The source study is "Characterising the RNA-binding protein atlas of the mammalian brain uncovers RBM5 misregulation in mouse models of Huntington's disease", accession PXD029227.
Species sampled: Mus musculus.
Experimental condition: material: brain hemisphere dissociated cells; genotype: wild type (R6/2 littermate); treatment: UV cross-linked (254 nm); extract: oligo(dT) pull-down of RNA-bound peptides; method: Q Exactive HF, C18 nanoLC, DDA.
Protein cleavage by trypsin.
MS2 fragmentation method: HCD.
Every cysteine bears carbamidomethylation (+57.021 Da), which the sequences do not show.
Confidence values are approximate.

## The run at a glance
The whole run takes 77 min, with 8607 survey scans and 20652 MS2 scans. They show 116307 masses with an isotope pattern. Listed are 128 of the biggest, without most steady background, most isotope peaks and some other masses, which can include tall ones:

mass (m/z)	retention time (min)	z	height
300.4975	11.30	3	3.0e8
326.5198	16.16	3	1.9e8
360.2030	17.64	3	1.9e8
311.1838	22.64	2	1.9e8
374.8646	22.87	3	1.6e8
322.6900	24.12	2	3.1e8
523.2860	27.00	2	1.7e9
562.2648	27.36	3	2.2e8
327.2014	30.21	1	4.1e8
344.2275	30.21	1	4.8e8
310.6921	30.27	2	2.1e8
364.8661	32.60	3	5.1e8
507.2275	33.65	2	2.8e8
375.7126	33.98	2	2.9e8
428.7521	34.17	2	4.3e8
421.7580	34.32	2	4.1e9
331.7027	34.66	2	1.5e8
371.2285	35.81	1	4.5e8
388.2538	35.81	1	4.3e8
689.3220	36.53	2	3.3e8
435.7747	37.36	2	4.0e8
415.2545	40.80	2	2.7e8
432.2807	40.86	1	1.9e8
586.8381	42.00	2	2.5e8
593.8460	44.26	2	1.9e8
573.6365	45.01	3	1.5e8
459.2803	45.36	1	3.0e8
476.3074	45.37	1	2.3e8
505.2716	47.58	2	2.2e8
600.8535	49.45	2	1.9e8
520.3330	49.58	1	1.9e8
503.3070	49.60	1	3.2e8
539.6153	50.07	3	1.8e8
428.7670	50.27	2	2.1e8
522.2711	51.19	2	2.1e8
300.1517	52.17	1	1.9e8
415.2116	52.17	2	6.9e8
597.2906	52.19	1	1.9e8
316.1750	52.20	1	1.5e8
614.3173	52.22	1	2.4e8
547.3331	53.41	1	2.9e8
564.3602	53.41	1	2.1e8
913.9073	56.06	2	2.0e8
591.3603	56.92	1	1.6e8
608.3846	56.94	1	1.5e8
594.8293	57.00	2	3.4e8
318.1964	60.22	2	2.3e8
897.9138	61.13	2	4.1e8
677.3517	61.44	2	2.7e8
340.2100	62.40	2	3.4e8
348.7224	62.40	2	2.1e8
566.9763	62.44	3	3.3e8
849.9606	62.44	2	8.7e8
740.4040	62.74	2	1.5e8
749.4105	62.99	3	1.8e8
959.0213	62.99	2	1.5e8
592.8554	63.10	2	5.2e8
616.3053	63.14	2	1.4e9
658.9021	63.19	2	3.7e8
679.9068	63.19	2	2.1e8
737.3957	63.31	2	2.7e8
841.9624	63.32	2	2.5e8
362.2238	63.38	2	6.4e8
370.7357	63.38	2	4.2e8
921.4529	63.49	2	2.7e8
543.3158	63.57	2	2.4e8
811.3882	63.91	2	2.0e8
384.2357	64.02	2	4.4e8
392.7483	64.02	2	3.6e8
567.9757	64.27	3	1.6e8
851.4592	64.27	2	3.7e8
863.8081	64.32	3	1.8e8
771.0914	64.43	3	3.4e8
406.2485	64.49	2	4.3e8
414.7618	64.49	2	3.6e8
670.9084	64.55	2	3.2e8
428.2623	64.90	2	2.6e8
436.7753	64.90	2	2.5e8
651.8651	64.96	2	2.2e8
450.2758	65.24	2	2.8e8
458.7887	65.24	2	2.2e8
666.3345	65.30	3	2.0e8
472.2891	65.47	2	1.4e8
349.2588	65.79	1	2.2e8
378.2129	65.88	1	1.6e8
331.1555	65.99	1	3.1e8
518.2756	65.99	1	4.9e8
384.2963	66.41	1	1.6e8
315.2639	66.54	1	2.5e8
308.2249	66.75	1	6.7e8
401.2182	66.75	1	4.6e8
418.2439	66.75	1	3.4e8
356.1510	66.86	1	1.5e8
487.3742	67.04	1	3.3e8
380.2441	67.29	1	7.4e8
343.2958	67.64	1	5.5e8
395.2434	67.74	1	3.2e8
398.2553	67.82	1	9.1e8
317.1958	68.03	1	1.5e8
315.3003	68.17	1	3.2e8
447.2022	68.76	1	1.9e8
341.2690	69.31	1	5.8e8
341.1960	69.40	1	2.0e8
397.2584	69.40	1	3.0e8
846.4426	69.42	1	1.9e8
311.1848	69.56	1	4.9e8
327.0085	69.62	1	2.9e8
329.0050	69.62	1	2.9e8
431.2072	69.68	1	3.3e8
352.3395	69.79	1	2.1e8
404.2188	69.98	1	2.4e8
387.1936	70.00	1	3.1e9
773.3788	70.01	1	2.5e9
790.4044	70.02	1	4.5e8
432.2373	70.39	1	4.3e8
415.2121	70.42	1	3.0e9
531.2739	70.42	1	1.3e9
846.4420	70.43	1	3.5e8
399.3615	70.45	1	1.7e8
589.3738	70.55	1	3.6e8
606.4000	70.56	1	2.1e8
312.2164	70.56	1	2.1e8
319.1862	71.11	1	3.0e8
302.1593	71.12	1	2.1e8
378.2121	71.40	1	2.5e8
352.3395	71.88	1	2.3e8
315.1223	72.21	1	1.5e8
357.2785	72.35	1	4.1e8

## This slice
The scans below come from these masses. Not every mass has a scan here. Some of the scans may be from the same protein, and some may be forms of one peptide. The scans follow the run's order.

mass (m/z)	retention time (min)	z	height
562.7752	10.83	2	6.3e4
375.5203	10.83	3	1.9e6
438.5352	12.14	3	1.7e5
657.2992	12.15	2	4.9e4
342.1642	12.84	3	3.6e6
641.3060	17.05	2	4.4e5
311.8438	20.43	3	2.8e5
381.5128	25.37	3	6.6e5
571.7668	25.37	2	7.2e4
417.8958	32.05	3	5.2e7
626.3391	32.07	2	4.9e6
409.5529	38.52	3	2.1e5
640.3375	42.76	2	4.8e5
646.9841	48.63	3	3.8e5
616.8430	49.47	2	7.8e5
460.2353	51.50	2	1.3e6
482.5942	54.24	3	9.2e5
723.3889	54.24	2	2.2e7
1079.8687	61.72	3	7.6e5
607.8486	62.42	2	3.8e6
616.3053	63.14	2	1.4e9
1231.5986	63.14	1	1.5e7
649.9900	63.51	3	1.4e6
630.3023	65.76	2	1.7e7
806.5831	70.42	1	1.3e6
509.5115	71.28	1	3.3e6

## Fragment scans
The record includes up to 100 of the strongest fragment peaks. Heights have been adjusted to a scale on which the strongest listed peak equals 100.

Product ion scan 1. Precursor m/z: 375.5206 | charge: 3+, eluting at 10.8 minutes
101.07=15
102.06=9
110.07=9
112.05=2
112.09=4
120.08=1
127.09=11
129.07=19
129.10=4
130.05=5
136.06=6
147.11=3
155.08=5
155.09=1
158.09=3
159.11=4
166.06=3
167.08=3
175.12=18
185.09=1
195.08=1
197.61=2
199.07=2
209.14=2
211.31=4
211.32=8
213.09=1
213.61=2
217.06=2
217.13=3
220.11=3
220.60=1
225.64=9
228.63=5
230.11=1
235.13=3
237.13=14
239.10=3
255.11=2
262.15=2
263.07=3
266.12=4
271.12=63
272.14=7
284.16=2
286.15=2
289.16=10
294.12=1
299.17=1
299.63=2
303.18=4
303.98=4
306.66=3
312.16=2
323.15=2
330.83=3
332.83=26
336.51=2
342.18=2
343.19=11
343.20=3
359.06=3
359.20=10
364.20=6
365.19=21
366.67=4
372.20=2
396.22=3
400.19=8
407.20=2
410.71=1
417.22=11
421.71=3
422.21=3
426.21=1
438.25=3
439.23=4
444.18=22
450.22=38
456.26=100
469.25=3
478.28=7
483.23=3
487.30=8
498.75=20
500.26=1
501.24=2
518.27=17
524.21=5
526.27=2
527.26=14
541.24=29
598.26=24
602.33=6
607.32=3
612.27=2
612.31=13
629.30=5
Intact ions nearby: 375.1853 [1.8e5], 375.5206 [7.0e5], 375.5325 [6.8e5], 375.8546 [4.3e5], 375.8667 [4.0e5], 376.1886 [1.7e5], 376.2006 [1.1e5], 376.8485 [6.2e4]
Annotated peaks: 175.12 -> y1 +R, 262.15 -> y2 +S, 359.20 -> y3 +P, 456.26 -> y4 +P, 228.63 -> y4 2+, 364.20 -> y6 2+ +RD, 421.71 -> y7 2+ +D, 450.22 -> y8 2+ +G, 498.75 -> y9 2+ +P, 332.83 -> y9 3+, 527.26 -> y10 2+ +G, 129.07 -> b2 +AG, 158.09 -> y1-NH3, 342.18 -> y3-NH3, 438.25 -> y4-H2O, 439.23 -> y4-NH3, 101.07 -> a2, 426.21 -> internal-PGDR, 444.18 -> internal-GDRD, 541.24 -> internal-PGDRD, 112.09 -> immonium R-NH3, 422.21 -> y7 2+ isotope
Proposed sequence: AGPGDRDPPSR [almost certain]
Another precursor seems to contribute: VHQLETQNR [z=3] - 237.13 -> b2, 289.16 -> y2, 365.19 -> b3, 417.22 -> y3, 478.28 -> b4, 518.27 -> y4, 607.32 -> b5

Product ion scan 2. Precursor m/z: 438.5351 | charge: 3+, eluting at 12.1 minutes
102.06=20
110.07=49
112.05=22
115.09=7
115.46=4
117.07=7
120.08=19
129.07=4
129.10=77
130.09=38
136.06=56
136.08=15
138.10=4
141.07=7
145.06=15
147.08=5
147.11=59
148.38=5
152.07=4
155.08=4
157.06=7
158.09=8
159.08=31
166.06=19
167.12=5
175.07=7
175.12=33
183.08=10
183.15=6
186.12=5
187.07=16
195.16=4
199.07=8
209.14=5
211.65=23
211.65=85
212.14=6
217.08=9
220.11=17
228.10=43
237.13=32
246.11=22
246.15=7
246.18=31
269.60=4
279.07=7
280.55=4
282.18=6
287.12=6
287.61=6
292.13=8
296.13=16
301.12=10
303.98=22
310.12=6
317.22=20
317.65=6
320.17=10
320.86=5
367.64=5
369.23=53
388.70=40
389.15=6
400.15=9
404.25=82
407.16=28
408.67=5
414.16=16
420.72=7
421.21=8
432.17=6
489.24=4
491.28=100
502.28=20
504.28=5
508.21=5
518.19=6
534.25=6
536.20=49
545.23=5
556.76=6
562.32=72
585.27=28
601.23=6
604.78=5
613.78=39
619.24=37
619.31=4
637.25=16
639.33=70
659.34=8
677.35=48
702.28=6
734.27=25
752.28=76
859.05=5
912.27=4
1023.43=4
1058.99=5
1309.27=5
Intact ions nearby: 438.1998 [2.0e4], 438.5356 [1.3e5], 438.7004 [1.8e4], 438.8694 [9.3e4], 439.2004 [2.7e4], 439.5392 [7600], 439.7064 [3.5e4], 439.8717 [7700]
Annotated peaks: 147.11 -> y1 +K, 246.18 -> y2 +V, 317.22 -> y3 +A, 404.25 -> y4 +S, 491.28 -> y5 +S, 246.15 -> y5 2+, 562.32 -> y6 +A, 677.35 -> y7 +D, 292.13 -> b2 +KM[Dioxidation], 407.16 -> b3 +D, 536.20 -> b4 +E, 637.25 -> b5 +T, 752.28 -> b6 +D, 129.10 -> y1-H2O, 130.09 -> y1-NH3, 659.34 -> y7-H2O, 389.15 -> b3-H2O, 518.19 -> b4-H2O, 619.24 -> b5-H2O, 310.12 -> b5-H2O 2+, 734.27 -> b6-H2O, 367.64 -> b6-H2O 2+, 508.21 -> a4, 228.10 -> internal-ASS-H2O, 246.11 -> internal-ASS, 102.06 -> immonium E
Proposed sequence: KM[Dioxidation]DETDASSAVK [highly likely]

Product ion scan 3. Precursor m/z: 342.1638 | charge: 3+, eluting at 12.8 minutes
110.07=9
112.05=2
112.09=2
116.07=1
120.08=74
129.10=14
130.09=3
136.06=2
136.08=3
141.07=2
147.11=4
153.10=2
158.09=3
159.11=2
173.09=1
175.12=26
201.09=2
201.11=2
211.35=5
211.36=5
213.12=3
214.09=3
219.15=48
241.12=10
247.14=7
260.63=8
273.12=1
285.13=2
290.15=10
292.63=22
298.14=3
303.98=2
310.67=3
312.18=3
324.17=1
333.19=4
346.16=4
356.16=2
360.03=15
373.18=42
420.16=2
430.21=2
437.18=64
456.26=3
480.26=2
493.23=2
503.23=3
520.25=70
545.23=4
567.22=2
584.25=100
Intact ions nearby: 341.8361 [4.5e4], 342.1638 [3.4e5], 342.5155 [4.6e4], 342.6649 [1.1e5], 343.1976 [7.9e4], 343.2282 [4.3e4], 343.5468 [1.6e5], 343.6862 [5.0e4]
Annotated peaks: 175.12 -> y1 +R, 333.19 -> y3 +GT, 480.26 -> y4 +F, 430.21 -> b4, 545.23 -> b5 +D, 273.12 -> b5 2+, 158.09 -> y1-NH3, 112.09 -> immonium R-NH3, 120.08 -> immonium F
Proposed sequence: RGSEDFGTR [highly likely]

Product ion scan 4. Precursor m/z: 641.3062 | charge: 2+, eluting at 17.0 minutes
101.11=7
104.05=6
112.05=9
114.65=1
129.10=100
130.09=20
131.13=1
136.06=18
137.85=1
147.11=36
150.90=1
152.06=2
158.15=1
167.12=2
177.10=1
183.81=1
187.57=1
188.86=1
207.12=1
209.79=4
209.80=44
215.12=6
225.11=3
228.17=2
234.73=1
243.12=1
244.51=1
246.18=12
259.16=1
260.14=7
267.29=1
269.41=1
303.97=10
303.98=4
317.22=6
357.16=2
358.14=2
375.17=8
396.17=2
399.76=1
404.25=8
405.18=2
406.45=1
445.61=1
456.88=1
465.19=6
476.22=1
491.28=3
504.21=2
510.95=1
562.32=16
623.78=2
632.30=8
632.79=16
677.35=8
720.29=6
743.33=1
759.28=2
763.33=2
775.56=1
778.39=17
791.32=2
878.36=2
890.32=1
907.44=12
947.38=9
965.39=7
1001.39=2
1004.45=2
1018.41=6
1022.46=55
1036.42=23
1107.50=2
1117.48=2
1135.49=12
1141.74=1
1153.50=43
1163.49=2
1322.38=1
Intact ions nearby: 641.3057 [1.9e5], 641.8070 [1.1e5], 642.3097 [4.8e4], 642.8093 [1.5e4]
Compared with scan 2, the neutral mass is about 31.99 Da lighter. The peaks in common include scan 2's y1, y2, y3, y4, y5, y6 and y7. Shifted by that mass: that scan's b2 to 260.14, b3 to 375.17, b4 to 504.21, b6 to 720.29.
Annotated peaks: 147.11 -> y1 +K, 246.18 -> y2 +V, 317.22 -> y3 +A, 404.25 -> y4 +S, 491.28 -> y5 +S, 562.32 -> y6 +A, 677.35 -> y7 +D, 778.39 -> y8 +T, 907.44 -> y9 +E, 1022.46 -> y10 +D, 1153.50 -> y11 +M, 260.14 -> b2 +KM, 375.17 -> b3 +D, 504.21 -> b4 +E, 720.29 -> b6 +TD, 791.32 -> b7 +A, 396.17 -> b7 2+, 878.36 -> b8 +S, 965.39 -> b9 +S, 1036.42 -> b10 +A, 1135.49 -> b11 +V, 129.10 -> y1-H2O, 130.09 -> y1-NH3, 228.17 -> y2-H2O, 1004.45 -> y10-H2O, 243.12 -> b2-NH3, 357.16 -> b3-H2O, 358.14 -> b3-NH3, 947.38 -> b9-H2O, 1018.41 -> b10-H2O, 1117.48 -> b11-H2O, 101.11 -> a1, 476.22 -> a4, 763.33 -> a7, 1107.50 -> a11, 632.30 -> precursor-H2O 2+, 632.79 -> precursor-NH3 2+, 104.05 -> immonium M
Proposed sequence: KMDETDASSAVK [almost certain]

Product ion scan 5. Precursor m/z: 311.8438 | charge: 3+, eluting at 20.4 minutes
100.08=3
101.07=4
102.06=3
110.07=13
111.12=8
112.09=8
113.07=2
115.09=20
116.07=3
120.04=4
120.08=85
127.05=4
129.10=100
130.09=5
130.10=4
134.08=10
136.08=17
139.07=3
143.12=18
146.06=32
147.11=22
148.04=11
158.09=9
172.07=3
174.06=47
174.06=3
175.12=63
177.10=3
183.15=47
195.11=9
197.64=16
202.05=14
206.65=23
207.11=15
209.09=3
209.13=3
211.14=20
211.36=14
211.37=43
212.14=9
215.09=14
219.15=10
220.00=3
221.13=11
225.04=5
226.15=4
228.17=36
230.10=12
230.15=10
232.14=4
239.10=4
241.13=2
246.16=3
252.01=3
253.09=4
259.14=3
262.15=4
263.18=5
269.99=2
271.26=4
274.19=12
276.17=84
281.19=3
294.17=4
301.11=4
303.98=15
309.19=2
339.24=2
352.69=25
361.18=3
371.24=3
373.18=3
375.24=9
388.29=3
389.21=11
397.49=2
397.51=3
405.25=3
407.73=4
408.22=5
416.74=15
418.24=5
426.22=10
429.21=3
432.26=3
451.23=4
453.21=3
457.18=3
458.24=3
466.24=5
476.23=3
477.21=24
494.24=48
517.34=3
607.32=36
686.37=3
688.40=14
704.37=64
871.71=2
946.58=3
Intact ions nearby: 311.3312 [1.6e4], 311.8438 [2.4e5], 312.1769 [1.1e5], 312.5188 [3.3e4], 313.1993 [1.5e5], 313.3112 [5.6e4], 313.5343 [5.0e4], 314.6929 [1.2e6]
Annotated peaks: 175.12 -> y1 +R, 276.17 -> y2 +T, 494.24 -> y3 +W[Dioxidation], 607.32 -> y4 +I, 704.37 -> y5 +P, 352.69 -> y5 2+, 416.74 -> y6 2+ +K, 230.15 -> b2 +TK, 158.09 -> y1-NH3, 259.14 -> y2-NH3, 476.23 -> y3-H2O, 477.21 -> y3-NH3, 686.37 -> y5-H2O, 407.73 -> y6-H2O 2+, 408.22 -> y6-NH3 2+, 212.14 -> b2-H2O, 309.19 -> b3-H2O, 339.24 -> internal-KPI, 429.21 -> internal-PIW[Dioxidation], 112.09 -> immonium R-NH3
Proposed sequence: TKPIW[Dioxidation]TR [highly likely]

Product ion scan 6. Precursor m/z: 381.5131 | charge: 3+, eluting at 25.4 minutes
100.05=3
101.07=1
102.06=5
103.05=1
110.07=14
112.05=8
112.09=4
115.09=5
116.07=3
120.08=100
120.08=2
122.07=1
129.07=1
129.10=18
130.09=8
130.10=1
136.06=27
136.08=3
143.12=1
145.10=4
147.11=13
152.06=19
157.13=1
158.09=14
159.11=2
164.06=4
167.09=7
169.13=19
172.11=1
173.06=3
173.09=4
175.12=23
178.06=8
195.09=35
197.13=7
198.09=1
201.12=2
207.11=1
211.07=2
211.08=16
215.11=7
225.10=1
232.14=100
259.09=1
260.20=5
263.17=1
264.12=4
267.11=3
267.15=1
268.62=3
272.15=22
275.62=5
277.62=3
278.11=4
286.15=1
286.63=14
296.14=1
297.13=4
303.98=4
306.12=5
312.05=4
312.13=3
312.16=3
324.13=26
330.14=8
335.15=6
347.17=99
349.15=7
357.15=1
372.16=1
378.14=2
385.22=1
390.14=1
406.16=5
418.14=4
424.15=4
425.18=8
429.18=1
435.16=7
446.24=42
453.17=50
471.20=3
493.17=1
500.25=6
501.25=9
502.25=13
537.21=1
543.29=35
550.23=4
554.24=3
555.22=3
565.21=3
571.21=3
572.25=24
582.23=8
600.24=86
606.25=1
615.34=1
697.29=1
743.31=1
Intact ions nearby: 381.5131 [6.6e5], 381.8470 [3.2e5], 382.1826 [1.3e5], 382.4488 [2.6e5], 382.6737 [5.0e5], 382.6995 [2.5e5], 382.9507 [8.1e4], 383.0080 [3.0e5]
Annotated peaks: 175.12 -> y1 +R, 232.14 -> y2 +G, 347.17 -> y3 +D, 446.24 -> y4 +V, 543.29 -> y5 +P, 272.15 -> y5 2+, 195.09 -> b2 +GH, 324.13 -> b3 +E, 453.17 -> b4 +E, 600.24 -> b5 +F, 697.29 -> b6 +P, 349.15 -> b6 2+, 158.09 -> y1-NH3, 215.11 -> y2-NH3, 330.14 -> y3-NH3, 306.12 -> b3-H2O, 435.16 -> b4-H2O, 582.23 -> b5-H2O, 167.09 -> a2, 296.14 -> a3, 425.18 -> a4, 572.25 -> a5, 169.13 -> internal-PV-CO, 173.06 -> internal-DG, 197.13 -> internal-PV, 259.09 -> internal-EE, 267.11 -> internal-HE, 312.16 -> internal-PVD, 406.16 -> internal-EEF, 102.06 -> immonium E, 110.07 -> immonium H, 112.09 -> immonium R-NH3, 120.08 -> immonium F
Proposed sequence: GHEEFPVDGR [almost certain]

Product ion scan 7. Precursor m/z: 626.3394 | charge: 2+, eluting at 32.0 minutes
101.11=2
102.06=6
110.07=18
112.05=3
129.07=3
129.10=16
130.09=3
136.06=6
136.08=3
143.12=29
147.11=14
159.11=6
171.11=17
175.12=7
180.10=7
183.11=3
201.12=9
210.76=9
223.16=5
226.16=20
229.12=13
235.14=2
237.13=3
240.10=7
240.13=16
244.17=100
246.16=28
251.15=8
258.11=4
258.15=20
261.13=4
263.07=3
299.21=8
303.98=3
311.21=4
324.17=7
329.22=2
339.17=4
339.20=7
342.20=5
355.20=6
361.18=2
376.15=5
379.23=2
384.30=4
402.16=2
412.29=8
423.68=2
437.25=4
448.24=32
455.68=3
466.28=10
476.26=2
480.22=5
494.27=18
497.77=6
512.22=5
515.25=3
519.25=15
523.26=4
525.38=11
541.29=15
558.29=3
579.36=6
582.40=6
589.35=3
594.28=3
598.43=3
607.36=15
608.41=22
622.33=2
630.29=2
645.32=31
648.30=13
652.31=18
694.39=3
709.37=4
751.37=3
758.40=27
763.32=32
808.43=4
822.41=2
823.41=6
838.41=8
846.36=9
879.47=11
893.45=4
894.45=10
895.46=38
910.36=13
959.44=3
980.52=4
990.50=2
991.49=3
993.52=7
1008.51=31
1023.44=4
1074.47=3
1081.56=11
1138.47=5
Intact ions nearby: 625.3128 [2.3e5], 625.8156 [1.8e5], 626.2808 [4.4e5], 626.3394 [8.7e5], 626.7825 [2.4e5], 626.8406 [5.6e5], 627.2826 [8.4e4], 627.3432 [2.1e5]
Annotated peaks: 147.11 -> y1 +K, 244.17 -> y2 +P, 558.29 -> y5 +NAE, 645.32 -> y6 +S, 758.40 -> y7 +I, 895.46 -> y8 +H, 448.24 -> y8 2+, 497.77 -> y9 2+ +V, 1081.56 -> y10 +S, 541.29 -> y10 2+, 171.11 -> b2 +GI, 258.15 -> b3 +S, 494.27 -> b5 +VH, 607.36 -> b6 +I, 694.39 -> b7 +S, 808.43 -> b8 +N, 879.47 -> b9 +A, 1008.51 -> b10 +E, 129.10 -> y1-H2O, 130.09 -> y1-NH3, 226.16 -> y2-H2O, 355.20 -> y3-H2O, 240.13 -> b3-H2O, 339.20 -> b4-H2O, 476.26 -> b5-H2O, 589.35 -> b6-H2O, 990.50 -> b10-H2O, 991.49 -> b10-NH3, 143.12 -> a2, 466.28 -> a5, 579.36 -> a6, 980.52 -> a10, 183.11 -> internal-IS-H2O, 201.12 -> internal-IS, 223.16 -> internal-HI-CO, 237.13 -> internal-VH, 251.15 -> internal-HI, 324.17 -> internal-SVH, 402.16 -> internal-SNAE, 437.25 -> internal-ISVH, 101.11 -> immonium K, 102.06 -> immonium E, 110.07 -> immonium H
Proposed sequence: GISVHISNAEPK [almost certain]
Another precursor seems to contribute: LDLM[Oxidation]DEGTDAR [z=2] - 175.12 -> y1, 229.12 -> b2, 246.16 -> y2, 342.20 -> b3, 361.18 -> y3, 519.25 -> y5, 648.30 -> y6, 763.32 -> y7, 910.36 -> y8, 1023.44 -> y9, 1138.47 -> y10

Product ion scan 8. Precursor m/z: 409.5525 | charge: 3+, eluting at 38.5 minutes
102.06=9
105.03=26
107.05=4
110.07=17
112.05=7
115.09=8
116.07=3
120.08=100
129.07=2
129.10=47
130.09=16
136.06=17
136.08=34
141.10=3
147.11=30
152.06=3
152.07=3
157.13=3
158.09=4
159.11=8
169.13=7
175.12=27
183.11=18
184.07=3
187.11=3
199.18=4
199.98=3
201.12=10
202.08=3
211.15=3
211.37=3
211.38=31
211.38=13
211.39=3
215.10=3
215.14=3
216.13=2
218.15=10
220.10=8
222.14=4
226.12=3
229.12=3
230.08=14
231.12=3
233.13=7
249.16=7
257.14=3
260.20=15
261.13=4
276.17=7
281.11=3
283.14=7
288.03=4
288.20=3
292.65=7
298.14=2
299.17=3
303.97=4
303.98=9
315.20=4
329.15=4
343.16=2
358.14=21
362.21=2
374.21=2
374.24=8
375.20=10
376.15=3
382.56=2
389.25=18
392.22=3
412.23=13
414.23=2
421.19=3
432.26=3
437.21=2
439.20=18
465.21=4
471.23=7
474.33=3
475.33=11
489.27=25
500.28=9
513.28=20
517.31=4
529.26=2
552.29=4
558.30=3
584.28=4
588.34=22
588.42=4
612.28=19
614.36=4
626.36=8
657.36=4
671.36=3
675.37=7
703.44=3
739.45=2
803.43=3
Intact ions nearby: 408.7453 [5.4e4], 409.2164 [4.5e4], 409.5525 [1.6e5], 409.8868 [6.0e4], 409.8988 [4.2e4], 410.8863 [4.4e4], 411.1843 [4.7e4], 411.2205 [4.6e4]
Annotated peaks: 147.11 -> y1 +K, 260.20 -> y2 +L, 374.24 -> y3 +N, 489.27 -> y4 +D, 588.34 -> y5 +V, 675.37 -> y6 +S, 439.20 -> b3 +KYM[Oxidation], 220.10 -> b3 2+, 552.29 -> b4 +L, 129.10 -> y1-H2O, 130.09 -> y1-NH3, 657.36 -> y6-H2O, 375.20 -> b3-CH4SO, 421.19 -> b3-H2O, 329.15 -> internal-VDN, 343.16 -> internal-DNL, 136.08 -> immonium Y
Proposed sequence: KYM[Oxidation]LSVDNLK [almost certain]

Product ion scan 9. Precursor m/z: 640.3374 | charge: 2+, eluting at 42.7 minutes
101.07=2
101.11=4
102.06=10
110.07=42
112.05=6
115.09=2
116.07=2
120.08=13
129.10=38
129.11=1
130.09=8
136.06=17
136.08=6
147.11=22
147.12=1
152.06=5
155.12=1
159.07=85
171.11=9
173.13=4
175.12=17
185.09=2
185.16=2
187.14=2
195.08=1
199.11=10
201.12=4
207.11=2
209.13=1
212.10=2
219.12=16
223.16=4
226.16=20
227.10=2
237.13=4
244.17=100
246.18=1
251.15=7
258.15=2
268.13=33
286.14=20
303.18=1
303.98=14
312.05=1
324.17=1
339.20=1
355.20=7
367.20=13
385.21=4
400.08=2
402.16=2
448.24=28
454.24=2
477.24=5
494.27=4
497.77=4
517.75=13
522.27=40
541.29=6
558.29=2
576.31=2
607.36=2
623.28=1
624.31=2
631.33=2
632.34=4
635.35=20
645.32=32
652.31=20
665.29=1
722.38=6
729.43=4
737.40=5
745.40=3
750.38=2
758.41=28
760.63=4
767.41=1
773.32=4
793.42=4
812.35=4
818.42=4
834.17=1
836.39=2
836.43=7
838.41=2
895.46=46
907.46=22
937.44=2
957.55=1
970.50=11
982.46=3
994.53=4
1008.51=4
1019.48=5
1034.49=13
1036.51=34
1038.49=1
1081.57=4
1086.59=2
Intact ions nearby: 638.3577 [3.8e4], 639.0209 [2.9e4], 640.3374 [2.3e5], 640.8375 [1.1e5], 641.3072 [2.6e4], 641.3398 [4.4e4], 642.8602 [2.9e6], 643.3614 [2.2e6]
Against scan 7, the neutral mass is about 28.00 Da heavier. Shared peaks include scan 7's y5, y6, y7, y8, y8 2+, y9 2+, y10 and y10 2+. Moved by the same mass: that scan's b2 to 199.11, b3 to 286.14, b5 to 522.27, b6 to 635.35, b7 to 722.38.
Annotated peaks: 147.11 -> y1 +K, 244.17 -> y2 +P, 558.29 -> y5 +NAE, 645.32 -> y6 +S, 758.41 -> y7 +I, 895.46 -> y8 +H, 448.24 -> y8 2+, 994.53 -> y9 +V, 497.77 -> y9 2+, 1081.57 -> y10 +S, 541.29 -> y10 2+, 199.11 -> b2 +[Formyl]-GI, 286.14 -> b3 +S, 385.21 -> b4 +V, 522.27 -> b5 +H, 635.35 -> b6 +I, 722.38 -> b7 +S, 836.43 -> b8 +N, 907.46 -> b9 +A, 454.24 -> b9 2+, 1036.51 -> b10 +E, 129.10 -> y1-H2O, 130.09 -> y1-NH3, 226.16 -> y2-H2O, 355.20 -> y3-H2O, 268.13 -> b3-H2O, 367.20 -> b4-H2O, 818.42 -> b8-H2O, 1019.48 -> b10-NH3, 171.11 -> a2, 258.15 -> a3, 494.27 -> a5, 607.36 -> a6, 1008.51 -> a10, 631.33 -> precursor-H2O 2+, 173.13 -> internal-IS-CO, 201.12 -> internal-IS, 223.16 -> internal-HI-CO, 227.10 -> internal-EP, 237.13 -> internal-VH, 251.15 -> internal-HI, 324.17 -> internal-SVH, 402.16 -> internal-SNAE, 101.11 -> immonium K, 102.06 -> immonium E, 110.07 -> immonium H
Proposed sequence: [Formyl]-GISVHISNAEPK [highly likely]

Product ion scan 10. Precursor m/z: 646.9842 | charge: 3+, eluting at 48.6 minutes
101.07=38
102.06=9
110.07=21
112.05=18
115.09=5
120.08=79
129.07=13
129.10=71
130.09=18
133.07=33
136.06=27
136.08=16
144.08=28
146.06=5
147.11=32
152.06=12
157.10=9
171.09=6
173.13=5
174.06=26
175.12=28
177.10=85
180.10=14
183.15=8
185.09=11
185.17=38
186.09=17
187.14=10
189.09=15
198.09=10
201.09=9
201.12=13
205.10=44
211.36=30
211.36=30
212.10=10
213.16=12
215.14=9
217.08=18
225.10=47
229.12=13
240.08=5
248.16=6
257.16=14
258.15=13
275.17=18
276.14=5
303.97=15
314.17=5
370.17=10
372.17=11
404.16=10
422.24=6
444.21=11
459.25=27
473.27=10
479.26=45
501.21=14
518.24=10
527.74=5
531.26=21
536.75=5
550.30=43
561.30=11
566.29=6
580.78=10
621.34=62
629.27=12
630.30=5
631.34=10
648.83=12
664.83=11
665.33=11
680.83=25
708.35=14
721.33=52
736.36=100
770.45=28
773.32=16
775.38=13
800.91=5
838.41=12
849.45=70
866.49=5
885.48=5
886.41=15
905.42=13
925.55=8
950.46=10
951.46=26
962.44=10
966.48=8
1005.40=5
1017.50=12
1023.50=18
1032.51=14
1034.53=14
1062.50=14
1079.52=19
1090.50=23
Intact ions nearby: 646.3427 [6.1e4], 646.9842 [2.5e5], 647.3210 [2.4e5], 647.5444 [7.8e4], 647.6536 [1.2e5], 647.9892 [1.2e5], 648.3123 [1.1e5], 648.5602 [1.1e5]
Annotated peaks: 147.11 -> y1 +K, 275.17 -> y2 +Q, 422.24 -> y3 +F, 479.26 -> y4 +G, 550.30 -> y5 +A, 621.34 -> y6 +A, 736.36 -> y7 +D, 849.45 -> y8 +L, 1034.53 -> y10 +GQ, 205.10 -> b2 +GF, 561.30 -> b5 +IKD, 721.33 -> b6 +C, 905.42 -> b8 +PS, 962.44 -> b9 +G, 1090.50 -> b10 +Q, 129.10 -> y1-H2O, 130.09 -> y1-NH3, 257.16 -> y2-H2O, 258.15 -> y2-NH3, 1017.50 -> y10-NH3, 444.21 -> b8-H2O 2+, 536.75 -> b10-H2O 2+, 177.10 -> a2, 129.07 -> internal-AG, 157.10 -> internal-PS-CO, 185.09 -> internal-PS, 186.09 -> internal-GQ, 201.12 -> internal-LD-CO, 229.12 -> internal-LD, 276.14 -> internal-FQ, 370.17 -> internal-PSGQ, 404.16 -> internal-KDC, 501.21 -> internal-KDCP, 101.07 -> immonium Q, 120.08 -> immonium F
Proposed sequence: GFIKDCPSGQLDAAGFQK [almost certain]

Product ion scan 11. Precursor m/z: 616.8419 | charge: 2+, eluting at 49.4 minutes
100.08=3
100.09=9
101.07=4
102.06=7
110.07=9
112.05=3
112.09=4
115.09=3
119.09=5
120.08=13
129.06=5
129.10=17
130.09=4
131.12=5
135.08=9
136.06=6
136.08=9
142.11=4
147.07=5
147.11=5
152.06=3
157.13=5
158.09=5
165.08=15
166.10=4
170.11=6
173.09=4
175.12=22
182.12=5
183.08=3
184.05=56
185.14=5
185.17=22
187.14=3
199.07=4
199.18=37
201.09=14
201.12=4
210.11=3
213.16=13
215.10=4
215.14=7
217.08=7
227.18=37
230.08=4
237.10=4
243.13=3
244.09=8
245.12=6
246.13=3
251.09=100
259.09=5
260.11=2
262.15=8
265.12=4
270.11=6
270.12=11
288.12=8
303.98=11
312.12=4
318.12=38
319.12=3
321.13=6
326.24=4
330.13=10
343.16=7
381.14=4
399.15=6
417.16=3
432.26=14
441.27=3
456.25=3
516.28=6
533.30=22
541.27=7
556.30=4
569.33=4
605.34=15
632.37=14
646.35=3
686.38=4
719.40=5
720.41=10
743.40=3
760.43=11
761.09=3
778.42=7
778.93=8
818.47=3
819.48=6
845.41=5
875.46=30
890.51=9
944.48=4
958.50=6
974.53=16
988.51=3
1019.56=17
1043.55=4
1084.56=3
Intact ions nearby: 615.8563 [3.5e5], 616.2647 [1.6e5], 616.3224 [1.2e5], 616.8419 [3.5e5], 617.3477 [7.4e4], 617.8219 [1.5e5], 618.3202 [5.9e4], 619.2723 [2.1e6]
Annotated peaks: no ion series assigned
Proposed sequence: unassigned

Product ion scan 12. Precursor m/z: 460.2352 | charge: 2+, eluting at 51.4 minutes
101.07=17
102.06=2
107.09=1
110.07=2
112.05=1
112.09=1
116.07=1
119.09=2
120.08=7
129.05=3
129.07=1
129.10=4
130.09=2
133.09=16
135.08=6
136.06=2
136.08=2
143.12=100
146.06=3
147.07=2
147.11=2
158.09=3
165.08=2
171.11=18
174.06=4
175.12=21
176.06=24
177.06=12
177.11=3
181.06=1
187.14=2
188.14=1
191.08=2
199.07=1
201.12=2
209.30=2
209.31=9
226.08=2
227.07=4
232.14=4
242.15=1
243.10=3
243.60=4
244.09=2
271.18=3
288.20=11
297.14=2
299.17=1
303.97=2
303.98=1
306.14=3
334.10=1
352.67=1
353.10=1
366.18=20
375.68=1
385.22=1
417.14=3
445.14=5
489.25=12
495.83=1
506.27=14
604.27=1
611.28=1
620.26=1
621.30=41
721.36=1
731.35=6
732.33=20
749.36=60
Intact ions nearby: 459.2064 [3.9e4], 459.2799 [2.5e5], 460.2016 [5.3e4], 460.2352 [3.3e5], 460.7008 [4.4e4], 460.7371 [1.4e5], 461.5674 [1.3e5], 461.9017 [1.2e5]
Annotated peaks: 175.12 -> y1 +R, 288.20 -> y2 +L, 506.27 -> y3 +W[Dioxidation], 621.30 -> y4 +D, 749.36 -> y5 +Q, 171.11 -> b2 +GL, 299.17 -> b3 +Q, 158.09 -> y1-NH3, 489.25 -> y3-NH3, 604.27 -> y4-NH3, 731.35 -> y5-H2O, 732.33 -> y5-NH3, 366.18 -> y5-H2O 2+, 143.12 -> a2, 271.18 -> a3, 242.15 -> internal-LQ, 244.09 -> internal-QD, 334.10 -> internal-DW[Dioxidation], 101.07 -> immonium Q, 112.09 -> immonium R-NH3
Proposed sequence: GLQDW[Dioxidation]LR [highly likely]

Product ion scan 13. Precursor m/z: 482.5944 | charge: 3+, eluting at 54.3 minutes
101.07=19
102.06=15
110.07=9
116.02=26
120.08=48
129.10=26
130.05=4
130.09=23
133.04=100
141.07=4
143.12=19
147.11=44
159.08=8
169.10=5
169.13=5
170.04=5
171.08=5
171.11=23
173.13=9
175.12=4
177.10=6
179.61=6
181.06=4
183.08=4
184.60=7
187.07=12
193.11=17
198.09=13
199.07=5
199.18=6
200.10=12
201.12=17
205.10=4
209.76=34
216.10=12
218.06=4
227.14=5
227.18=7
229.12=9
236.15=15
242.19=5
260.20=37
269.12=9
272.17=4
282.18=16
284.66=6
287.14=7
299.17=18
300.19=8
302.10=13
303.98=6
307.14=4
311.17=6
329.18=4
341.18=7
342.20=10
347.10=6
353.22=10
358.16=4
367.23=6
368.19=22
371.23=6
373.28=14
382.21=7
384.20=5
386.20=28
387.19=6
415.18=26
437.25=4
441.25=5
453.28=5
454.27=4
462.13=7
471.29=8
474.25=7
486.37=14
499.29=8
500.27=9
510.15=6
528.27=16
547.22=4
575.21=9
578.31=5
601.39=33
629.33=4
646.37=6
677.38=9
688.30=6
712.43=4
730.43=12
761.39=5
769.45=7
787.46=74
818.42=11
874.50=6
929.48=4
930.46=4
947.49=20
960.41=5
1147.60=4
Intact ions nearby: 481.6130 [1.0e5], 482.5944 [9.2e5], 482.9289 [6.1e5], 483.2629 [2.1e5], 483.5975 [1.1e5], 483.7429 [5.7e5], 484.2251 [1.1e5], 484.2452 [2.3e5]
Annotated peaks: 147.11 -> y1 +K, 260.20 -> y2 +I, 373.28 -> y3 +I, 486.37 -> y4 +L, 601.39 -> y5 +D, 730.43 -> y6 +E, 787.46 -> y7 +G, 947.49 -> y8 +C, 474.25 -> y8 2+, 1147.60 -> y10 +SL, 171.11 -> b2 +VA, 299.17 -> b3 +Q, 386.20 -> b4 +S, 499.29 -> b5 +L, 960.41 -> b9, 129.10 -> y1-H2O, 130.09 -> y1-NH3, 242.19 -> y2-H2O, 712.43 -> y6-H2O, 769.45 -> y7-H2O, 929.48 -> y8-H2O, 930.46 -> y8-NH3, 629.33 -> y11-H2O 2+, 368.19 -> b4-H2O, 143.12 -> a2, 471.29 -> a5, 269.12 -> internal-AQS-H2O, 287.14 -> internal-AQS, 302.10 -> internal-GED, 311.17 -> internal-QSL-H2O, 329.18 -> internal-QSL, 342.20 -> internal-DLI, 347.10 -> internal-CGE, 358.16 -> internal-EDL, 415.18 -> internal-GEDL, 462.13 -> internal-CGED, 101.07 -> immonium Q, 102.06 -> immonium E, 133.04 -> immonium C(cam)
Proposed sequence: VAQSLCGEDLIIK [almost certain]

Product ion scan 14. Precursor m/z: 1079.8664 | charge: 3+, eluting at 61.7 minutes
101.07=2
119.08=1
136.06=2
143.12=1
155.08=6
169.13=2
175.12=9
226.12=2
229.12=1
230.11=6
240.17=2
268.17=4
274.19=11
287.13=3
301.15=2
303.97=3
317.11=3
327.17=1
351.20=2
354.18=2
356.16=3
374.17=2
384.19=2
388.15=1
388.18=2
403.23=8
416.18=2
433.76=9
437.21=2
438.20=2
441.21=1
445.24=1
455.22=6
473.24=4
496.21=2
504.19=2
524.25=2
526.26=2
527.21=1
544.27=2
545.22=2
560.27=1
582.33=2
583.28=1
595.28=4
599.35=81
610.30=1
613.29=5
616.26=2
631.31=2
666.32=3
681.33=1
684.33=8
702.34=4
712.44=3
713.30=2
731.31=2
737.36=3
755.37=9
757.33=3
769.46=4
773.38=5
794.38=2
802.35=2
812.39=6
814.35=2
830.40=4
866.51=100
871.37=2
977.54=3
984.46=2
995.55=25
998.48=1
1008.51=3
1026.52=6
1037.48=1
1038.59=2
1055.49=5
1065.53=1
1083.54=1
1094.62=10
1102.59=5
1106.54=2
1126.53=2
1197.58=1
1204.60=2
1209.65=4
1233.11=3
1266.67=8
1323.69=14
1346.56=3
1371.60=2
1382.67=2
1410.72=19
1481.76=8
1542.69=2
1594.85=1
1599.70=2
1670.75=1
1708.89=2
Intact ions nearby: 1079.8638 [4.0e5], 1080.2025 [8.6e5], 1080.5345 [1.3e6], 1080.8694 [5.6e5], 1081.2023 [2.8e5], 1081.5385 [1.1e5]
Annotated peaks: 175.12 -> y1 +R, 274.19 -> y2 +V, 403.23 -> y3 +E, 599.35 -> y5 +PV, 712.44 -> y6 +L, 769.46 -> y7 +G, 866.51 -> y8 +P, 433.76 -> y8 2+, 995.55 -> y9 +E, 1094.62 -> y10 +V, 1209.65 -> y11 +D, 1266.67 -> y12 +G, 1323.69 -> y13 +G, 1410.72 -> y14 +S, 1481.76 -> y15 +A, 1594.85 -> y16 +L, 1708.89 -> y18 +GG, 1106.54 -> y25 2+, 1204.60 -> y27 2+ +PV, 1233.11 -> y28 2+ +G, 230.11 -> b2 +TQ, 287.13 -> b3 +G, 374.17 -> b4 +S, 473.24 -> b5 +V, 560.27 -> b6 +S, 631.31 -> b7 +A, 702.34 -> b8 +A, 773.38 -> b9 +A, 830.40 -> b10 +G, 1026.52 -> b12 +PV, 1083.54 -> b13 +G, 1197.58 -> b15 +GG, 1382.67 -> b18 +GGA, 582.33 -> y5-NH3, 977.54 -> y9-H2O, 356.16 -> b4-H2O, 455.22 -> b5-H2O, 613.29 -> b7-H2O, 684.33 -> b8-H2O, 755.37 -> b9-H2O, 812.39 -> b10-H2O, 1008.51 -> b12-H2O, 1065.53 -> b13-H2O, 445.24 -> a5, 155.08 -> internal-GP, 226.12 -> internal-AGP, 229.12 -> internal-VE, 268.17 -> internal-PGL, 301.15 -> internal-SAAA, 317.11 -> internal-SGGD, 101.07 -> immonium Q
Proposed sequence: TQGSVSAAAGPVGGGGGAM[Oxidation]GGLASGGDVEPGLPVEVR [almost certain]

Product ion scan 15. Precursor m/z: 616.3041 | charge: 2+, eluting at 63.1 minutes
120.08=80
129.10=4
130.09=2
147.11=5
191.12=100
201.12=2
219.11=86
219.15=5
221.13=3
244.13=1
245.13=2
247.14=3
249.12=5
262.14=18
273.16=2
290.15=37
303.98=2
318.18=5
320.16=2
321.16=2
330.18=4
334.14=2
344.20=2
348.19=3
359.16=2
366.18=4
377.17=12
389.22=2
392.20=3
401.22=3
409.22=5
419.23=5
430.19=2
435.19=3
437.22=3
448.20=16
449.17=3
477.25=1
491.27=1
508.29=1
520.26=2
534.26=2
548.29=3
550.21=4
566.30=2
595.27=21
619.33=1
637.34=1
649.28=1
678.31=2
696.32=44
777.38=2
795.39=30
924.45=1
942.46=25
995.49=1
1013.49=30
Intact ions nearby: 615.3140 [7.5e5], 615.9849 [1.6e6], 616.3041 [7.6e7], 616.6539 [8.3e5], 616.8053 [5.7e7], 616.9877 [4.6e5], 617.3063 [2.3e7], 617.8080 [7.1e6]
Annotated peaks: 147.11 -> y1 +K, 262.14 -> y2 +D, 377.17 -> y3 +D, 448.20 -> y4 +A, 595.27 -> y5 +F, 696.32 -> y6 +T, 795.39 -> y7 +V, 942.46 -> y8 +F, 1013.49 -> y9 +A, 219.11 -> b2 +AF, 290.15 -> b3 +A, 437.22 -> b4 +F, 637.34 -> b6 +VT, 129.10 -> y1-H2O, 130.09 -> y1-NH3, 244.13 -> y2-H2O, 359.16 -> y3-H2O, 430.19 -> y4-H2O, 678.31 -> y6-H2O, 777.38 -> y7-H2O, 924.45 -> y8-H2O, 995.49 -> y9-H2O, 619.33 -> b6-H2O, 191.12 -> a2, 409.22 -> a4, 201.12 -> internal-VT, 219.15 -> internal-FV-CO, 221.13 -> internal-TF-CO, 247.14 -> internal-FV, 249.12 -> internal-TF, 318.18 -> internal-AFV, 320.16 -> internal-TFA, 330.18 -> internal-FVT-H2O, 334.14 -> internal-FAD, 348.19 -> internal-FVT, 366.18 -> internal-FAF, 419.23 -> internal-AFVT, 435.19 -> internal-TFAD, 449.17 -> internal-FADD, 120.08 -> immonium F
Proposed sequence: AFAFVTFADDK [almost certain]

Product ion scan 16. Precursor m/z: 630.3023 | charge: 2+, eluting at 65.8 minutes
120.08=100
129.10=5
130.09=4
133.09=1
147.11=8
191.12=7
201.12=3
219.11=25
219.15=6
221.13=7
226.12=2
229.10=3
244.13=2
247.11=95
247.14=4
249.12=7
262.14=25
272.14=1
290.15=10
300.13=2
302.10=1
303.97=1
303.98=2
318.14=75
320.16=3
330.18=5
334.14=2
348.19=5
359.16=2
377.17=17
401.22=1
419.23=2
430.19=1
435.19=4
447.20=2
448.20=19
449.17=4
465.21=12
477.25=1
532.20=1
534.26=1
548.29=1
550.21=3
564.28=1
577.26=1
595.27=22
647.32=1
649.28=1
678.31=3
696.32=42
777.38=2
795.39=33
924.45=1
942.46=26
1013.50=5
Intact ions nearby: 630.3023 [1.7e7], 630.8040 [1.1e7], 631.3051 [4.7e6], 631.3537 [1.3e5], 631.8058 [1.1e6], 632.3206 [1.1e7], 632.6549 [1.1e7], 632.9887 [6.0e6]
Relative to scan 15, the neutral mass is about 28.00 Da heavier. Recurring here: scan 15's y2, y3, y4, y5, y6, y7, y8 and y9. Shifted by that mass: that scan's b2 to 247.11, b3 to 318.14, b4 to 465.21.
Annotated peaks: 147.11 -> y1 +K, 262.14 -> y2 +D, 377.17 -> y3 +D, 448.20 -> y4 +A, 595.27 -> y5 +F, 696.32 -> y6 +T, 795.39 -> y7 +V, 942.46 -> y8 +F, 1013.50 -> y9 +A, 247.11 -> b2 +[Formyl]-AF, 318.14 -> b3 +A, 465.21 -> b4 +F, 564.28 -> b5 +V, 129.10 -> y1-H2O, 130.09 -> y1-NH3, 244.13 -> y2-H2O, 359.16 -> y3-H2O, 430.19 -> y4-H2O, 577.26 -> y5-H2O, 678.31 -> y6-H2O, 777.38 -> y7-H2O, 924.45 -> y8-H2O, 229.10 -> b2-H2O, 300.13 -> b3-H2O, 447.20 -> b4-H2O, 647.32 -> b6-H2O, 219.11 -> a2, 290.15 -> a3, 201.12 -> internal-VT, 219.15 -> internal-FV-CO, 221.13 -> internal-TF-CO, 247.14 -> internal-FV, 249.12 -> internal-TF, 302.10 -> internal-ADD, 320.16 -> internal-TFA, 330.18 -> internal-FVT-H2O, 334.14 -> internal-FAD, 348.19 -> internal-FVT, 419.23 -> internal-AFVT, 435.19 -> internal-TFAD, 449.17 -> internal-FADD, 120.08 -> immonium F
Proposed sequence: [Formyl]-AFAFVTFADDK [highly likely]

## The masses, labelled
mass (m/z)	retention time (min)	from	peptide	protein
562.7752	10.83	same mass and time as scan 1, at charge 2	AGPGDRDPPSR	Fxr2
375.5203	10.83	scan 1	AGPGDRDPPSR	Fxr2
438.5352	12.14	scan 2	KM[Dioxidation]DETDASSAVK	Tardbp
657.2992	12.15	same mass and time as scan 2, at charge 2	KM[Dioxidation]DETDASSAVK	Tardbp
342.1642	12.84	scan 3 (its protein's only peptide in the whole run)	RGSEDFGTR	Bclaf3 (rests on one peptide)
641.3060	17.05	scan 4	KMDETDASSAVK	Tardbp
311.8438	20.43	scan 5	TKPIW[Dioxidation]TR	Hsp90aa1 (or a close relative)
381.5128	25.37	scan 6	GHEEFPVDGR	Ylpm1
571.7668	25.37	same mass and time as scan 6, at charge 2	GHEEFPVDGR	Ylpm1
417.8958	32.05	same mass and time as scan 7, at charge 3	GISVHISNAEPK	Tardbp
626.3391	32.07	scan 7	GISVHISNAEPK	Tardbp
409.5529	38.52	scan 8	KYM[Oxidation]LSVDNLK	Dnm1
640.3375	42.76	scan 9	[Formyl]-GISVHISNAEPK	Tardbp
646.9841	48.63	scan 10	GFIKDCPSGQLDAAGFQK	Ncs1
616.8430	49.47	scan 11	unassigned	-
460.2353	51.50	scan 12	GLQDW[Dioxidation]LR	gag
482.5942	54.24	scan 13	VAQSLCGEDLIIK	Tardbp
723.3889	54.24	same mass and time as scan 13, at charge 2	VAQSLCGEDLIIK	Tardbp
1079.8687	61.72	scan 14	TQGSVSAAAGPVGGGGGAM[Oxidation]GGLASGGDVEPGLPVEVR	Fxr2
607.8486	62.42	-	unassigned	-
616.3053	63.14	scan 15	AFAFVTFADDK	Tardbp
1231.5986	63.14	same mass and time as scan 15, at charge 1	AFAFVTFADDK	Tardbp
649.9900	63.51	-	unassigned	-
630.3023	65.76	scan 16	[Formyl]-AFAFVTFADDK	Tardbp
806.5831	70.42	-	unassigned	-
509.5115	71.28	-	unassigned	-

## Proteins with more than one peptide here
- Scans 1 and 14: 2 peptides of FMR1 autosomal homolog 2 (Fxr2, A0A991EKZ2). These scans cover residues 58-94 and 543-553 of its 749 residues.
- Scans 2, 4, 7, 9, 13, 15 and 16: 4 peptides of TAR DNA-binding protein 43 (Tardbp, Q921F2). These scans cover residues 84-95 and 228-263 of its 414 residues.